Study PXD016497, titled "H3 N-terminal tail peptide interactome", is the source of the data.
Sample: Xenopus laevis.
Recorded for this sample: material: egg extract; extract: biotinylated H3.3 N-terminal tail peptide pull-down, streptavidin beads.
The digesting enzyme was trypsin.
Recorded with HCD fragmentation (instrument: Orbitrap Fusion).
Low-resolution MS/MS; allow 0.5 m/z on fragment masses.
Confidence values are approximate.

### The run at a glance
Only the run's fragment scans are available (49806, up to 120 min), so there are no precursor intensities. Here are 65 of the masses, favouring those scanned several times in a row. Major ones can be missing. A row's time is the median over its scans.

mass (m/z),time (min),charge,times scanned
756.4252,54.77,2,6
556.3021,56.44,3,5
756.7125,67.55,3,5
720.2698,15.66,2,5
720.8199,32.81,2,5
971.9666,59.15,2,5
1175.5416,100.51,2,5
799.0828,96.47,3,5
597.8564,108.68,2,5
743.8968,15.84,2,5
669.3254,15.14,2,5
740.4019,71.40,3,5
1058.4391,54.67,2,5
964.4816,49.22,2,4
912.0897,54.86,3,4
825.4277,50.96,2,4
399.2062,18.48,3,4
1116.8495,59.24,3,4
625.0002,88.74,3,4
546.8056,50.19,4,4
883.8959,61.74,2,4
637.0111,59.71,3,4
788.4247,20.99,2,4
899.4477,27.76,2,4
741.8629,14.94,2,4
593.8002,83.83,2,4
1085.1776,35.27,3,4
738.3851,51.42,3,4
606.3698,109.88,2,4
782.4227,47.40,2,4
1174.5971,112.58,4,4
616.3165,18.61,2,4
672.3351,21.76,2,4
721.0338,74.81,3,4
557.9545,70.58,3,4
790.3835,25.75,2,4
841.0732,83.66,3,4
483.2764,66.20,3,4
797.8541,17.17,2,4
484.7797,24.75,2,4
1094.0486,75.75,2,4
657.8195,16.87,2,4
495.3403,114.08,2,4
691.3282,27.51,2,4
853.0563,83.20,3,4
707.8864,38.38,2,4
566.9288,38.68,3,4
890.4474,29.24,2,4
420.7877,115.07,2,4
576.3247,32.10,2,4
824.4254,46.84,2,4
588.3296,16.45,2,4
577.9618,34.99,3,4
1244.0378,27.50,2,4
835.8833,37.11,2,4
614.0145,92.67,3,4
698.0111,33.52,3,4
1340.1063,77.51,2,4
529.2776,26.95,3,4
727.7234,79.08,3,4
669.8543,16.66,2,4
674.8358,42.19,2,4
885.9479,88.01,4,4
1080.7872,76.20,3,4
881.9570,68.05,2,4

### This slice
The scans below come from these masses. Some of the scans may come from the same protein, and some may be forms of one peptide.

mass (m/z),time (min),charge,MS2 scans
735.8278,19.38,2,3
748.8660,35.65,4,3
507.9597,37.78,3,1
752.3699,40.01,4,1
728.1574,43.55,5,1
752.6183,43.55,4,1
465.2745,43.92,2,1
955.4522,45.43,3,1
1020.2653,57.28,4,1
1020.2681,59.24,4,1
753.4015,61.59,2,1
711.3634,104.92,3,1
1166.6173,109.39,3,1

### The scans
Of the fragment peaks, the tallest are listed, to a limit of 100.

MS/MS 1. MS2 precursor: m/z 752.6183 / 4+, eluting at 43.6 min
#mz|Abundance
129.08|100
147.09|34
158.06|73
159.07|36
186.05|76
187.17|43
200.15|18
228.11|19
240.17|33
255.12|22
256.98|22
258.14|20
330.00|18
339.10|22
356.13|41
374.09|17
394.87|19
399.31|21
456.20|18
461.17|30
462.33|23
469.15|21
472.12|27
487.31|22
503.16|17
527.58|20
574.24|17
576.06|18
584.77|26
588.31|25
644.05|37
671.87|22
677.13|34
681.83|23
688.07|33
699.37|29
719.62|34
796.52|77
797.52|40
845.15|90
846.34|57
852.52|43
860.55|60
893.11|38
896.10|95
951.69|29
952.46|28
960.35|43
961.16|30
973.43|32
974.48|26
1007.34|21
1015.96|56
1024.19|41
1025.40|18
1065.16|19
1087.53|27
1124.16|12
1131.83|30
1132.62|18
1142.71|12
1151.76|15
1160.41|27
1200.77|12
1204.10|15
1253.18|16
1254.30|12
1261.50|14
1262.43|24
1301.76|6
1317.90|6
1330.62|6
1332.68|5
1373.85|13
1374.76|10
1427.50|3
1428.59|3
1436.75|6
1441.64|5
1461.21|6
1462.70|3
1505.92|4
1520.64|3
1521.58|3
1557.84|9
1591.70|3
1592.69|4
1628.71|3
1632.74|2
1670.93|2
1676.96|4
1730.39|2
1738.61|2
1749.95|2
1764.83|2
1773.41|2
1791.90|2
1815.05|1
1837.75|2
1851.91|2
Assigned peaks: 129.08 y1-H2O, 147.09 y1, 158.06 a2, 159.07 Imm-W, 186.05 b2, 255.12 b3-H2O, 356.13 b4-H2O, 374.09 b4, 461.17 y3, 469.15 b5-H2O, 487.31 y8^2+ or b5, 574.24 y15^3+, 644.05 y11^2+, 796.52 y14^2+, 845.15 y7, 846.34 y7 isotope, 852.52 b17-H2O^2+, 860.55 y15^2+, 896.10 y16^2+, 960.35 y17^2+, 973.43 y8, 1024.19 y18^2+, 1131.83 y20^2+, 1160.41 y21^2+, 1204.10 y22^2+, 1261.50 y23^2+, 1317.90 y24^2+, 1373.85 y12, 1374.76 y12 isotope, 1591.70 y14
Proposed sequence: NASTINSGSQ[+0.9840]QQAQSMSSIIKPGDDWKK
Reliability: low
Alternatives: NASTINSGSQQ[+0.9840]QAQSMSSIIKPGDDWKK (very low); NASTINSGSQQQ[+0.9840]AQSMSSIIKPGDDWKK (very low); NASTIN[+0.9840]SGSQQQAQSMSSIIKPGDDWKK (very low)
From: ATP-dependent RNA helicase ddx6 (ddx6, P54824), if the peptide is right

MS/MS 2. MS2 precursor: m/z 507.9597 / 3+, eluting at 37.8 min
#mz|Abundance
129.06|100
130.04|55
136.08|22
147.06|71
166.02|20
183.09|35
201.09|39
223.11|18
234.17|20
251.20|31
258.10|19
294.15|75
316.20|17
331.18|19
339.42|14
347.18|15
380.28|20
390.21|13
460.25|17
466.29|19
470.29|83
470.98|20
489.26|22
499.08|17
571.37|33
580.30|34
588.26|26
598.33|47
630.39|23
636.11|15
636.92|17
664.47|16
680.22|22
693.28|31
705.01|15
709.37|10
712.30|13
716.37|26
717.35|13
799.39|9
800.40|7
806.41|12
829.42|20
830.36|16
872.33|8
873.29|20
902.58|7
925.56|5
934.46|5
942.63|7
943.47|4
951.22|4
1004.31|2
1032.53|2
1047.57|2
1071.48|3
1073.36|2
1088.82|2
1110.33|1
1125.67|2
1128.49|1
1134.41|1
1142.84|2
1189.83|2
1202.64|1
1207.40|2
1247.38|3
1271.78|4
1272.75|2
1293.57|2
Assigned peaks: 129.06 y1-H2O, 147.06 y1, 223.11 a2, 251.20 b2, 258.10 y2-H2O, 347.18 y3, 380.28 b3, 460.25 y4, 470.29 y12^3+, 580.30 b5, 588.26 y5, 693.28 b6, 705.01 y12^2+, 716.37 y6, 717.35 y6 isotope, 806.41 b7, 829.42 y7, 925.56 y8-NH3, 934.46 b8, 942.63 y8, 943.47 y8 isotope, 1071.48 y9, 1271.78 y11, 1272.75 y11 isotope
Proposed sequence: LHEAEILKQLAEK
Reliability: very high
From: Stathmin-1-A (stmn1-a, Q09006)

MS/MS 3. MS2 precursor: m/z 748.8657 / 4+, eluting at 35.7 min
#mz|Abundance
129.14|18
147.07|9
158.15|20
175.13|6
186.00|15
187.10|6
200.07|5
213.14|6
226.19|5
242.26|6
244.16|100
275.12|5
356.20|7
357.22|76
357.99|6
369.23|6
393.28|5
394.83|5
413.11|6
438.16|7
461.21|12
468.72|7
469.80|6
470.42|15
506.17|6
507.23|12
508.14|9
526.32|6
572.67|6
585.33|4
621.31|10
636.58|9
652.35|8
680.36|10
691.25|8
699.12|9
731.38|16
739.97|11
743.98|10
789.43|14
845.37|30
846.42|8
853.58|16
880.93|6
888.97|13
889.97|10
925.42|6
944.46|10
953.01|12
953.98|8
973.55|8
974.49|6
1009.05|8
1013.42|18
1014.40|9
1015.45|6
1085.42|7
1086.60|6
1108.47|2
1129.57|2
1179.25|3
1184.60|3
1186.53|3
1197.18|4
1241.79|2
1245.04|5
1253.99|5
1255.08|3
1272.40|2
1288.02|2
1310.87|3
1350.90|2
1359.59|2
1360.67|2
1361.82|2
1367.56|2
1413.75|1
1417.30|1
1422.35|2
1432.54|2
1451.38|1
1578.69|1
Assigned peaks: 129.14 y1-H2O, 147.07 y1, 158.15 a2, 186.00 b2, 244.16 b5^2+, 275.12 y2, 356.20 b4-H2O, 357.22 b4-NH3, 461.21 y3, 680.36 y12^2+, 691.25 y5, 731.38 y6-NH3, 789.43 y14^2+, 845.37 y7, 846.42 y7 isotope, 853.58 y15^2+, 888.97 y16^2+, 953.01 y17^2+, 973.55 y8, 974.49 y8 isotope
Proposed sequence: NASTINSGSQQQAQSMSSVIKPGDDWKK
Reliability: very high
From: a variant or close relative of ATP-dependent RNA helicase ddx6 (ddx6, P54824)

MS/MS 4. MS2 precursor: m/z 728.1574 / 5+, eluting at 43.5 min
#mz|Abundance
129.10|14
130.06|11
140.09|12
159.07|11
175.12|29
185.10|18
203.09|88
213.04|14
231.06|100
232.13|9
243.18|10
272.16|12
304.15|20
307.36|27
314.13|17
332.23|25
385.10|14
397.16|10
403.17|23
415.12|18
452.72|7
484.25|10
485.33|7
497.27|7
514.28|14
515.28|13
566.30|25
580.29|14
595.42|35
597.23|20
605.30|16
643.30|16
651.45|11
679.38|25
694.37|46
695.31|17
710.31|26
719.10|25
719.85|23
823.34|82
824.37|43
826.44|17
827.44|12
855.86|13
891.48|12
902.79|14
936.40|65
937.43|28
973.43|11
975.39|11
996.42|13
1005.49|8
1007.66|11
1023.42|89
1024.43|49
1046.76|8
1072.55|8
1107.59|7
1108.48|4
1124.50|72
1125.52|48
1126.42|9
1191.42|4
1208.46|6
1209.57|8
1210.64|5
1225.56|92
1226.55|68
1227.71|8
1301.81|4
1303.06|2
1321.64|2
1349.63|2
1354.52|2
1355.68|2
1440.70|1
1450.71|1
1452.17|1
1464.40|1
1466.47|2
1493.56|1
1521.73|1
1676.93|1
Assigned peaks: no ion series assigned
Proposed sequence: none found

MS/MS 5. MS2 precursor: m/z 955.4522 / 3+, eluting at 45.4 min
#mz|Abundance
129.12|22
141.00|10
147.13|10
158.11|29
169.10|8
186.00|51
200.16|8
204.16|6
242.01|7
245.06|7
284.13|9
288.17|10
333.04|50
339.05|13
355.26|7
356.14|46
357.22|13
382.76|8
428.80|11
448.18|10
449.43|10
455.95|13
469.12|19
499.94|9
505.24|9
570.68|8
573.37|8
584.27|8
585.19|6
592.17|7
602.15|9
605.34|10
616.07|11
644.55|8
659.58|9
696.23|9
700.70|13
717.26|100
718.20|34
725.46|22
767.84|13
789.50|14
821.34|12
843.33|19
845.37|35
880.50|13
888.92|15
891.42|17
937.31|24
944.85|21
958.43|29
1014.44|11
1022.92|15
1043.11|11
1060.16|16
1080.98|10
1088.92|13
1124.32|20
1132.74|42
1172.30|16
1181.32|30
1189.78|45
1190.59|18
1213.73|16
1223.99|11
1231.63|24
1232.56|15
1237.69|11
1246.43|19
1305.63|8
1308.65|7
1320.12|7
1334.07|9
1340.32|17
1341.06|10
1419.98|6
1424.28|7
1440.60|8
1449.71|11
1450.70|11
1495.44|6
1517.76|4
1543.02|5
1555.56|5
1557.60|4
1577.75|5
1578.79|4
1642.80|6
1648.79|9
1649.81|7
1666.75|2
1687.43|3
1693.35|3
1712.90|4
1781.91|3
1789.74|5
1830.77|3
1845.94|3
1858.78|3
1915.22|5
Relative to scan 3, this peptide measures about 128.10 Da lighter. Shared peaks include that scan's b2 and y1. Moved by the same mass, divided by the ion's charge: that scan's y3 to 333.04 (y2 here), y7 to 717.26 (y6 here), y8 to 845.37 (y7 here), y14^2+ to 725.46 (y13^2+ here), y15^2+ to 789.50 (y14^2+ here).
Assigned peaks: 129.12 y1-H2O, 147.13 y1, 158.11 a2, 169.10 b2-NH3, 186.00 b2, 245.06 a3, 333.04 y2, 356.14 b4-H2O, 357.22 b4-H2O isotope, 448.18 y3, 469.12 b5-H2O, 584.27 b6-NH3, 602.15 y5-H2O, 644.55 b13^2+, 717.26 y6, 718.20 y6 isotope, 725.46 y13^2+, 789.50 y14^2+, 845.37 y7, 888.92 y16^2+, 958.43 y8, 1088.92 y20^2+, 1132.74 y21^2+, 1189.78 y22^2+, 1231.63 y11, 1232.56 y11 isotope, 1246.43 y23^2+, 1340.32 y25^2+, 1449.71 y13, 1450.70 y13 isotope, 1577.75 y14, 1578.79 y14 isotope, 1648.79 y15, 1649.81 y15 isotope, 1789.74 b18-H2O
Proposed sequence: NASTINSGSQQQAQSMSSVIKPGDDWK
Reliability: very high
From: a variant or close relative of ATP-dependent RNA helicase ddx6 (ddx6, P54824)

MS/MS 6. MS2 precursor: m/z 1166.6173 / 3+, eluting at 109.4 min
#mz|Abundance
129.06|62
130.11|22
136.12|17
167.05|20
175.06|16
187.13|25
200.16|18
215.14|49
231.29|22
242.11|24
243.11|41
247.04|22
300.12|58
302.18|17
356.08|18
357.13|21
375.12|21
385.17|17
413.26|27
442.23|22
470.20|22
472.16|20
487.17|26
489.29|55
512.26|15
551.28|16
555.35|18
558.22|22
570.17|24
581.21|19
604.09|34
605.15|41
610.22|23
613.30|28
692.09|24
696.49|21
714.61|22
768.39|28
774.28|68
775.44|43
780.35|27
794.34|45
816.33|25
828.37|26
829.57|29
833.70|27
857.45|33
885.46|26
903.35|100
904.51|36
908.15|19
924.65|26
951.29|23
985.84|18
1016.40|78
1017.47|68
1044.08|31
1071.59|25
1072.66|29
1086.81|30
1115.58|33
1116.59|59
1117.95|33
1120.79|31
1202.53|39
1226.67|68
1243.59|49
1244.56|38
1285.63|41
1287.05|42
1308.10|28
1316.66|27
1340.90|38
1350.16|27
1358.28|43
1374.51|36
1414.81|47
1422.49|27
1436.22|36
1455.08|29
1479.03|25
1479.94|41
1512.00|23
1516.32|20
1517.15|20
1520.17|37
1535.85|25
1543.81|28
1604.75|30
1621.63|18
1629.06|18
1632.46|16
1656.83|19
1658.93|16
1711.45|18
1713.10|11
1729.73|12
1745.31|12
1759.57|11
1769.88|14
Assigned peaks: 129.06 y1-H2O, 136.12 Imm-Y, 215.14 a2, 243.11 b2, 300.12 b3, 357.13 y3-H2O, 375.12 y3, 413.26 b4, 472.16 y4-NH3, 489.29 y4, 558.22 y10^2+, 604.09 y5, 768.39 b7, 774.28 y7, 775.44 y7 isotope, 828.37 b14^2+, 885.46 b15^2+ or y8-H2O, 903.35 y8, 904.51 y8 isotope, 1016.40 y9, 1071.59 b19^2+, 1115.58 y10, 1202.53 y21^2+, 1243.59 y11, 1244.56 y11 isotope, 1316.66 y23^2+, 1422.49 y25^2+, 1729.73 y16
Proposed sequence: IEGLQNLVNLRELYLSDNGIQVIEGLDNNNK
Reliability: very high
From: Protein phosphatase 1 regulatory subunit 7 (ppp1r7.L, A0A974CW24)

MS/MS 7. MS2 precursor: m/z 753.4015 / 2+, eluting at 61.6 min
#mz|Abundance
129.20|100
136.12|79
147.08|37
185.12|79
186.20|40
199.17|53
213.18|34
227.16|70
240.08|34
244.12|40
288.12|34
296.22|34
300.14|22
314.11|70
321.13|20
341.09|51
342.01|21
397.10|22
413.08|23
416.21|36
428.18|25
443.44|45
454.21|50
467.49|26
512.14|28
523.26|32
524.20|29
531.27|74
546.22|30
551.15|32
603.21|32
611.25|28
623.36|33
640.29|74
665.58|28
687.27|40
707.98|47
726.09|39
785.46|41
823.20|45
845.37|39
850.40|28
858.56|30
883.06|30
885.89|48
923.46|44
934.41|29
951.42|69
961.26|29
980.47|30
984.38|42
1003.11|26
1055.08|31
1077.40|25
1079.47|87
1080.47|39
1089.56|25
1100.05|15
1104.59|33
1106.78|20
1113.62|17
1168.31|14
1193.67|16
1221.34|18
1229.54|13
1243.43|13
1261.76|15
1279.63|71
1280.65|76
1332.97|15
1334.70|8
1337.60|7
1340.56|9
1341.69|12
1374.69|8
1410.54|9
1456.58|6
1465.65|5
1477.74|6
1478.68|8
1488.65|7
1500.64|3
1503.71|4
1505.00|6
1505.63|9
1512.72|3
Assigned peaks: 136.12 Imm-Y, 199.17 a2, 227.16 b2, 288.12 y2, 296.22 b3-H2O, 314.11 b3, 416.21 y3, 531.27 y4, 640.29 y10^2+, 823.20 y6, 934.41 y7-NH3, 951.42 y7, 1079.47 y8, 1080.47 y8 isotope, 1279.63 y10, 1374.69 y11-H2O
Proposed sequence: LLSIQQYEDQIR
Reliability: very high
From: Small ribosomal subunit protein uS9m (XELAEV_18012963mg, A0A974DQI4)

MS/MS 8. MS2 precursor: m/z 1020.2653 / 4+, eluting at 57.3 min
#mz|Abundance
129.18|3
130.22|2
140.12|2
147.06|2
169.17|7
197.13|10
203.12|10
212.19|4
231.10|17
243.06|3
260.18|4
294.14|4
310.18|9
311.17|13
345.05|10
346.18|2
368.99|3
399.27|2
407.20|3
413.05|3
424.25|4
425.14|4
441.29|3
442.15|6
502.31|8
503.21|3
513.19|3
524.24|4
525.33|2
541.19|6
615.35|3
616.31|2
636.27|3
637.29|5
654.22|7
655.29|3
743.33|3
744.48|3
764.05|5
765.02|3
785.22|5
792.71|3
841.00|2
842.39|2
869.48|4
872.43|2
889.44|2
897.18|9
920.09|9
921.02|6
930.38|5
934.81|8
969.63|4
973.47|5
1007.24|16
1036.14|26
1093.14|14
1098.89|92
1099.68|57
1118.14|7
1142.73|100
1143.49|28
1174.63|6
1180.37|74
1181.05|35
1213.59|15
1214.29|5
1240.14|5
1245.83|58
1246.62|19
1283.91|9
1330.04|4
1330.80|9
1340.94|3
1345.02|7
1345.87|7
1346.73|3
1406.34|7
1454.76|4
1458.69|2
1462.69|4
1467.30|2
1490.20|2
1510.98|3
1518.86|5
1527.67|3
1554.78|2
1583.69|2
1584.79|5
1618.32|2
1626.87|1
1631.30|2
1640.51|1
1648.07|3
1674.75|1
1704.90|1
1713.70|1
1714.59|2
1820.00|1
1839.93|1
Assigned peaks: 129.18 y1-H2O, 147.06 y1, 203.12 a2, 231.10 b2, 260.18 y2, 345.05 b3, 424.25 b4-H2O, 442.15 b4, 502.31 y4, 503.21 y4 isotope, 524.24 b5-NH3, 541.19 b5, 615.35 y5, 636.27 b6-H2O, 637.29 b6-NH3, 654.22 b6, 655.29 b6 isotope, 785.22 b7, 842.39 b8, 897.18 y27^3+, 1007.24 y30^3+, 1036.14 y31^3+ or b32^3+, 1098.89 y33^3+, 1118.14 y23^2+, 1142.73 y34^3+, 1180.37 y35^3+, 1527.67 y15, 1584.79 y16, 1839.93 y19
Proposed sequence: TENPVLMGMSSQNGQLRGPLKPSAGPGGGGTQTQQ[+0.9840]INQLK
Reliability: very low
Alternatives: TENPVLMGMSSQNGQLRGPLKPSAGPGGGGTQTQ[+0.9840]QINQLK (very low); TENPVLMGMSSQNGQLRGPLKPSAGPGGGGTQTQQINQ[+0.9840]LK (very low); TENPVLMGMSSQNGQLRGPLKPSAGPGGGGTQTQQIN[+0.9840]QLK (very low)
From: ATP-dependent RNA helicase ddx6 (ddx6, P54824)

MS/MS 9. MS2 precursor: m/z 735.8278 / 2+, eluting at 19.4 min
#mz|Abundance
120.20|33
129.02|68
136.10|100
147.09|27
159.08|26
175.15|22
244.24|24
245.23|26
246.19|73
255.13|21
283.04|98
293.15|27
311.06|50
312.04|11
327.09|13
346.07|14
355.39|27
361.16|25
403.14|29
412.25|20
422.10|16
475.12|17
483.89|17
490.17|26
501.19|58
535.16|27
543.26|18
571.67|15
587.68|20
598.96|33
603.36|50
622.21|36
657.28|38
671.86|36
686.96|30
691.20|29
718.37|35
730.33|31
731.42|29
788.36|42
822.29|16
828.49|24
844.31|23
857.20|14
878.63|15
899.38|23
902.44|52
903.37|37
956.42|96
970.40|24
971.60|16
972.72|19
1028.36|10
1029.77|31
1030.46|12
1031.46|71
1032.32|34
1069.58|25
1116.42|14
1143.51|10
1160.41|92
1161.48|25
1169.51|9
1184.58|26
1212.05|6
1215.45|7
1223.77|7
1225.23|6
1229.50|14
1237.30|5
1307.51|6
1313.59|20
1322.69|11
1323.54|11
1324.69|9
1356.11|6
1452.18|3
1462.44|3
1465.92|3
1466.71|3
Assigned peaks: 136.10 Imm-Y, 175.15 y1, 246.19 y2, 283.04 a2, 293.15 b2-H2O, 311.06 b2, 361.16 y3, 412.25 a3, 422.10 b3-H2O, 490.17 y4, 603.36 y5, 788.36 y7, 902.44 y8, 903.37 y8 isotope, 1031.46 y9, 1032.32 y9 isotope, 1143.51 y10-NH3, 1160.41 y10, 1161.48 y10 isotope, 1323.54 y11, 1324.69 y11 isotope
Proposed sequence: FYEENGQIEDAR
Reliability: very high
From: Pre-mRNA-splicing factor SYF1 (xab2.L, A0JPH9)

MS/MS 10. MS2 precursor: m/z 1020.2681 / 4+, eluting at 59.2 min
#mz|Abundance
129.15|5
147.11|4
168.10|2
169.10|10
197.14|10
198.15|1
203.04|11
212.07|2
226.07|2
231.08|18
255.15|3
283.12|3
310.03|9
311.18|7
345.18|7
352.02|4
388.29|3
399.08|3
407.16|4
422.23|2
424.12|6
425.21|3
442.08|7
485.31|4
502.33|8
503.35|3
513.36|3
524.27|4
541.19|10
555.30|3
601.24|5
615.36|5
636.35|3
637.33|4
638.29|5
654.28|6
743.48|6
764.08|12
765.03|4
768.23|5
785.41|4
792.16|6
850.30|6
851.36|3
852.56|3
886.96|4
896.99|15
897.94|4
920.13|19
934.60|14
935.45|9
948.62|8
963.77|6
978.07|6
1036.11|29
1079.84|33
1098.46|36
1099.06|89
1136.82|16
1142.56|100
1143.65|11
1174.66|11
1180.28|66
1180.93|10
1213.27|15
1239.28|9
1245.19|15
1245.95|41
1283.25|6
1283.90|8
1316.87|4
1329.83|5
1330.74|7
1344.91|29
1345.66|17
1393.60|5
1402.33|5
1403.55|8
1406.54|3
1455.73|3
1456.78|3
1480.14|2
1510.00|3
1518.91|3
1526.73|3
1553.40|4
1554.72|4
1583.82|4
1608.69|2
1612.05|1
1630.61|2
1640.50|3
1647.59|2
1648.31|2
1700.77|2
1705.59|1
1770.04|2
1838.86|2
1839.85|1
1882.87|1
Assigned peaks: 129.15 y1-H2O, 147.11 y1, 203.04 a2, 231.08 b2, 345.18 b3, 388.29 y3, 424.12 b4-H2O, 442.08 b4, 485.31 y4-NH3, 502.33 y4, 503.35 y4 isotope, 524.27 b5-NH3, 541.19 b5, 615.36 y5, 636.35 b6-H2O, 637.33 b6-NH3, 654.28 b6, 743.48 y6, 764.08 y15^2+, 785.41 b7, 896.99 y27^3+ or b27-H2O^3+, 920.13 y19^2+, 1036.11 y31^3+, 1079.84 y32^3+, 1098.46 y33^3+, 1142.56 y34^3+, 1180.28 y35^3+, 1239.28 b24-H2O^2+, 1344.91 y27^2+ or b27-H2O^2+, 1510.00 y30^2+, 1526.73 y15, 1553.40 y31^2+, 1583.82 y16, 1838.86 y19, 1839.85 y19 isotope
Proposed sequence: TENPVLMGMSSQN[+0.9840]GQLRGPLKPSAGPGGGGTQTQQINQLK
Reliability: moderate
Alternatives: TENPVLMGMSSQNGQ[+0.9840]LRGPLKPSAGPGGGGTQTQQINQLK (very low)
From: ATP-dependent RNA helicase ddx6 (ddx6, P54824)

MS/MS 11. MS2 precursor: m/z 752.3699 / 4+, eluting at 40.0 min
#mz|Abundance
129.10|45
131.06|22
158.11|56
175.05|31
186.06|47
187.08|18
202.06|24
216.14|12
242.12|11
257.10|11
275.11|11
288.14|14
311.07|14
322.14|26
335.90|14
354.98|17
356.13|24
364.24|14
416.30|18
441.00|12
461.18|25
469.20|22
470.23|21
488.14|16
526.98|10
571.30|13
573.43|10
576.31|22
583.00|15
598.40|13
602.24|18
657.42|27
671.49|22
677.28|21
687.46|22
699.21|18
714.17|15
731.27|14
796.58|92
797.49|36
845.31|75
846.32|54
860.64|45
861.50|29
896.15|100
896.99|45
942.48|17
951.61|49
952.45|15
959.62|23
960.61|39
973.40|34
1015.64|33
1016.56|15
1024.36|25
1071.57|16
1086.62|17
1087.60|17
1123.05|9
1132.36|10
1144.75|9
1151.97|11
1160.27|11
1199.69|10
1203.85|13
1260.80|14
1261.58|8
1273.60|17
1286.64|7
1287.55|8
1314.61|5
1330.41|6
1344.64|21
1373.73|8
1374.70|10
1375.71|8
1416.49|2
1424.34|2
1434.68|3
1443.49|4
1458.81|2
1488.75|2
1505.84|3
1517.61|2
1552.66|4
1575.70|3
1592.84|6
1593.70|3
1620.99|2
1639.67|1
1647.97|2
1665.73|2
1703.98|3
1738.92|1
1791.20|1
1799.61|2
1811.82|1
Assigned peaks: 129.10 y1-H2O, 158.11 a2, 186.06 b2, 257.10 y2-H2O, 275.11 y2, 356.13 b4-H2O, 461.18 y3, 469.20 b5-H2O, 576.31 y4, 687.46 y12^2+, 699.21 b14-H2O^2+, 731.27 y6-NH3, 796.58 y14^2+, 845.31 y7, 860.64 y15^2+ or b17^2+, 896.15 y16^2+, 973.40 y8, 1024.36 y18^2+, 1086.62 y9, 1160.27 y21^2+, 1199.69 y10, 1203.85 y22^2+, 1260.80 y23^2+, 1273.60 b25^2+, 1286.64 y11, 1287.55 b13, 1373.73 y12
Proposed sequence: NASTINSGSQQQAQSMSSIIKPGDDWKK
Reliability: very high
From: ATP-dependent RNA helicase ddx6 (ddx6, P54824)

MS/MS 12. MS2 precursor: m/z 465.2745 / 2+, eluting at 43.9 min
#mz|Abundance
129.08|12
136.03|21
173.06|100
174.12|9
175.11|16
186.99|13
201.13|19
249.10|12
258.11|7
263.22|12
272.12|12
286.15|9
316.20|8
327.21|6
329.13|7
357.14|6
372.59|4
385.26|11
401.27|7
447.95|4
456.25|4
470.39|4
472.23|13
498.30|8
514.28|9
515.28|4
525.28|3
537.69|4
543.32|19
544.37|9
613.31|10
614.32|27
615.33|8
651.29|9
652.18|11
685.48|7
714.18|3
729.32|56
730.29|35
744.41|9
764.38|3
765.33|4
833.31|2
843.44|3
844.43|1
Assigned peaks: 173.06 a2, 175.11 y1, 201.13 b2, 272.12 y5^2+, 316.20 b3, 401.27 y3, 456.25 precursor-H2O^2+, 472.23 y4, 525.28 y5-H2O, 543.32 y5, 544.37 y5 isotope, 614.32 y6, 615.33 y6 isotope, 729.32 y7, 730.29 y7 isotope
Proposed sequence: SLDAAAIIR
Reliability: very high
From: Pre-mRNA-splicing factor SYF1 (xab2.L, A0JPH9)

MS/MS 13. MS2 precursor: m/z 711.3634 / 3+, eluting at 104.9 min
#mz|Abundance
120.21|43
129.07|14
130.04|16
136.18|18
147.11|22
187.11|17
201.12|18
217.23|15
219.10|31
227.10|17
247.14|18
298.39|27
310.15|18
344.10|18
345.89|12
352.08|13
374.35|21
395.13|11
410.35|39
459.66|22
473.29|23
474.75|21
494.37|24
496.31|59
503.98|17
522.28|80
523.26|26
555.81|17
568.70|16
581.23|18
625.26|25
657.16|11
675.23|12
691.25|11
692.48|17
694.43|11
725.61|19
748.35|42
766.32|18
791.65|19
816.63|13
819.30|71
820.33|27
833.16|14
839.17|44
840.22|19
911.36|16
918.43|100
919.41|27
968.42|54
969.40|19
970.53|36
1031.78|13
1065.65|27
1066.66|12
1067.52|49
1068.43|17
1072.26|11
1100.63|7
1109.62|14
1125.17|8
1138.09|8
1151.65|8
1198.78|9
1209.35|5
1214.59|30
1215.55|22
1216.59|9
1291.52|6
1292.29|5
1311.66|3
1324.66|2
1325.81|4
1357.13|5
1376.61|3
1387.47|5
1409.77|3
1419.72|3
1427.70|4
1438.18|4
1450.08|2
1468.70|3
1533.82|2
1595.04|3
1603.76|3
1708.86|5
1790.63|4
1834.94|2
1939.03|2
Assigned peaks: 129.07 y1-H2O, 130.04 y1-NH3, 147.11 y1, 310.15 b6^2+, 352.08 b3, 410.35 b8^2+, 459.66 b9^2+, 496.31 y4, 522.28 b5, 523.26 b5 isotope, 625.26 y5, 657.16 y11^2+, 748.35 b7, 819.30 b15^2+ or b8, 918.43 b9, 919.41 b9 isotope, 968.42 y8, 969.40 y8 isotope, 1065.65 b10, 1066.66 b10 isotope, 1067.52 y9, 1068.43 y9 isotope, 1214.59 y10, 1215.55 y10 isotope
Proposed sequence: THLGIPEAVFVEDVEAFMK
Reliability: very high
From: Prefoldin subunit 3 (XELAEV_18038786mg, A0A974H786)

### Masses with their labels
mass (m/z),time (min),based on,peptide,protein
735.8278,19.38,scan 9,FYEENGQIEDAR,xab2.L
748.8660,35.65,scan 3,NASTINSGSQQQAQSMSSVIKPGDDWKK,a variant or close relative of ddx6
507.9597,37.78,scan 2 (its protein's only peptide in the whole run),LHEAEILKQLAEK,stmn1-a (rests on one peptide)
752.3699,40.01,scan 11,NASTINSGSQQQAQSMSSIIKPGDDWKK,ddx6
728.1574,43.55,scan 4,unknown,-
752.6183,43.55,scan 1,NASTINSGSQ[+0.9840]QQAQSMSSIIKPGDDWKK (uncertain),"ddx6, if the peptide is right"
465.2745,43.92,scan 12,SLDAAAIIR,xab2.L
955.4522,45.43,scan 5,NASTINSGSQQQAQSMSSVIKPGDDWK,a variant or close relative of ddx6
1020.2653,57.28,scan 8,TENPVLMGMSSQNGQLRGPLKPSAGPGGGGTQTQQ[+0.9840]INQLK (site uncertain),ddx6
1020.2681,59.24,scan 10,TENPVLMGMSSQN[+0.9840]GQLRGPLKPSAGPGGGGTQTQQINQLK (site uncertain),ddx6
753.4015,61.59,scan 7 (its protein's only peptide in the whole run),LLSIQQYEDQIR,Small ribosomal subunit protein uS9m (A0A974DQI4) (rests on one peptide)
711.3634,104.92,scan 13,THLGIPEAVFVEDVEAFMK,Prefoldin subunit 3 (A0A974H786)
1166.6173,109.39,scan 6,IEGLQNLVNLRELYLSDNGIQVIEGLDNNNK,ppp1r7.L

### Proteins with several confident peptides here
- Scans 3, 5, 8, 10 and 11: 4 peptides of ATP-dependent RNA helicase ddx6 (ddx6, P54824) or of its close relatives. Scan 1 may belong here too.
- Scans 9 and 12: 2 peptides of Pre-mRNA-splicing factor SYF1 (xab2.L, A0JPH9). These scans cover residues 228-236 and 395-406 of its 838 residues.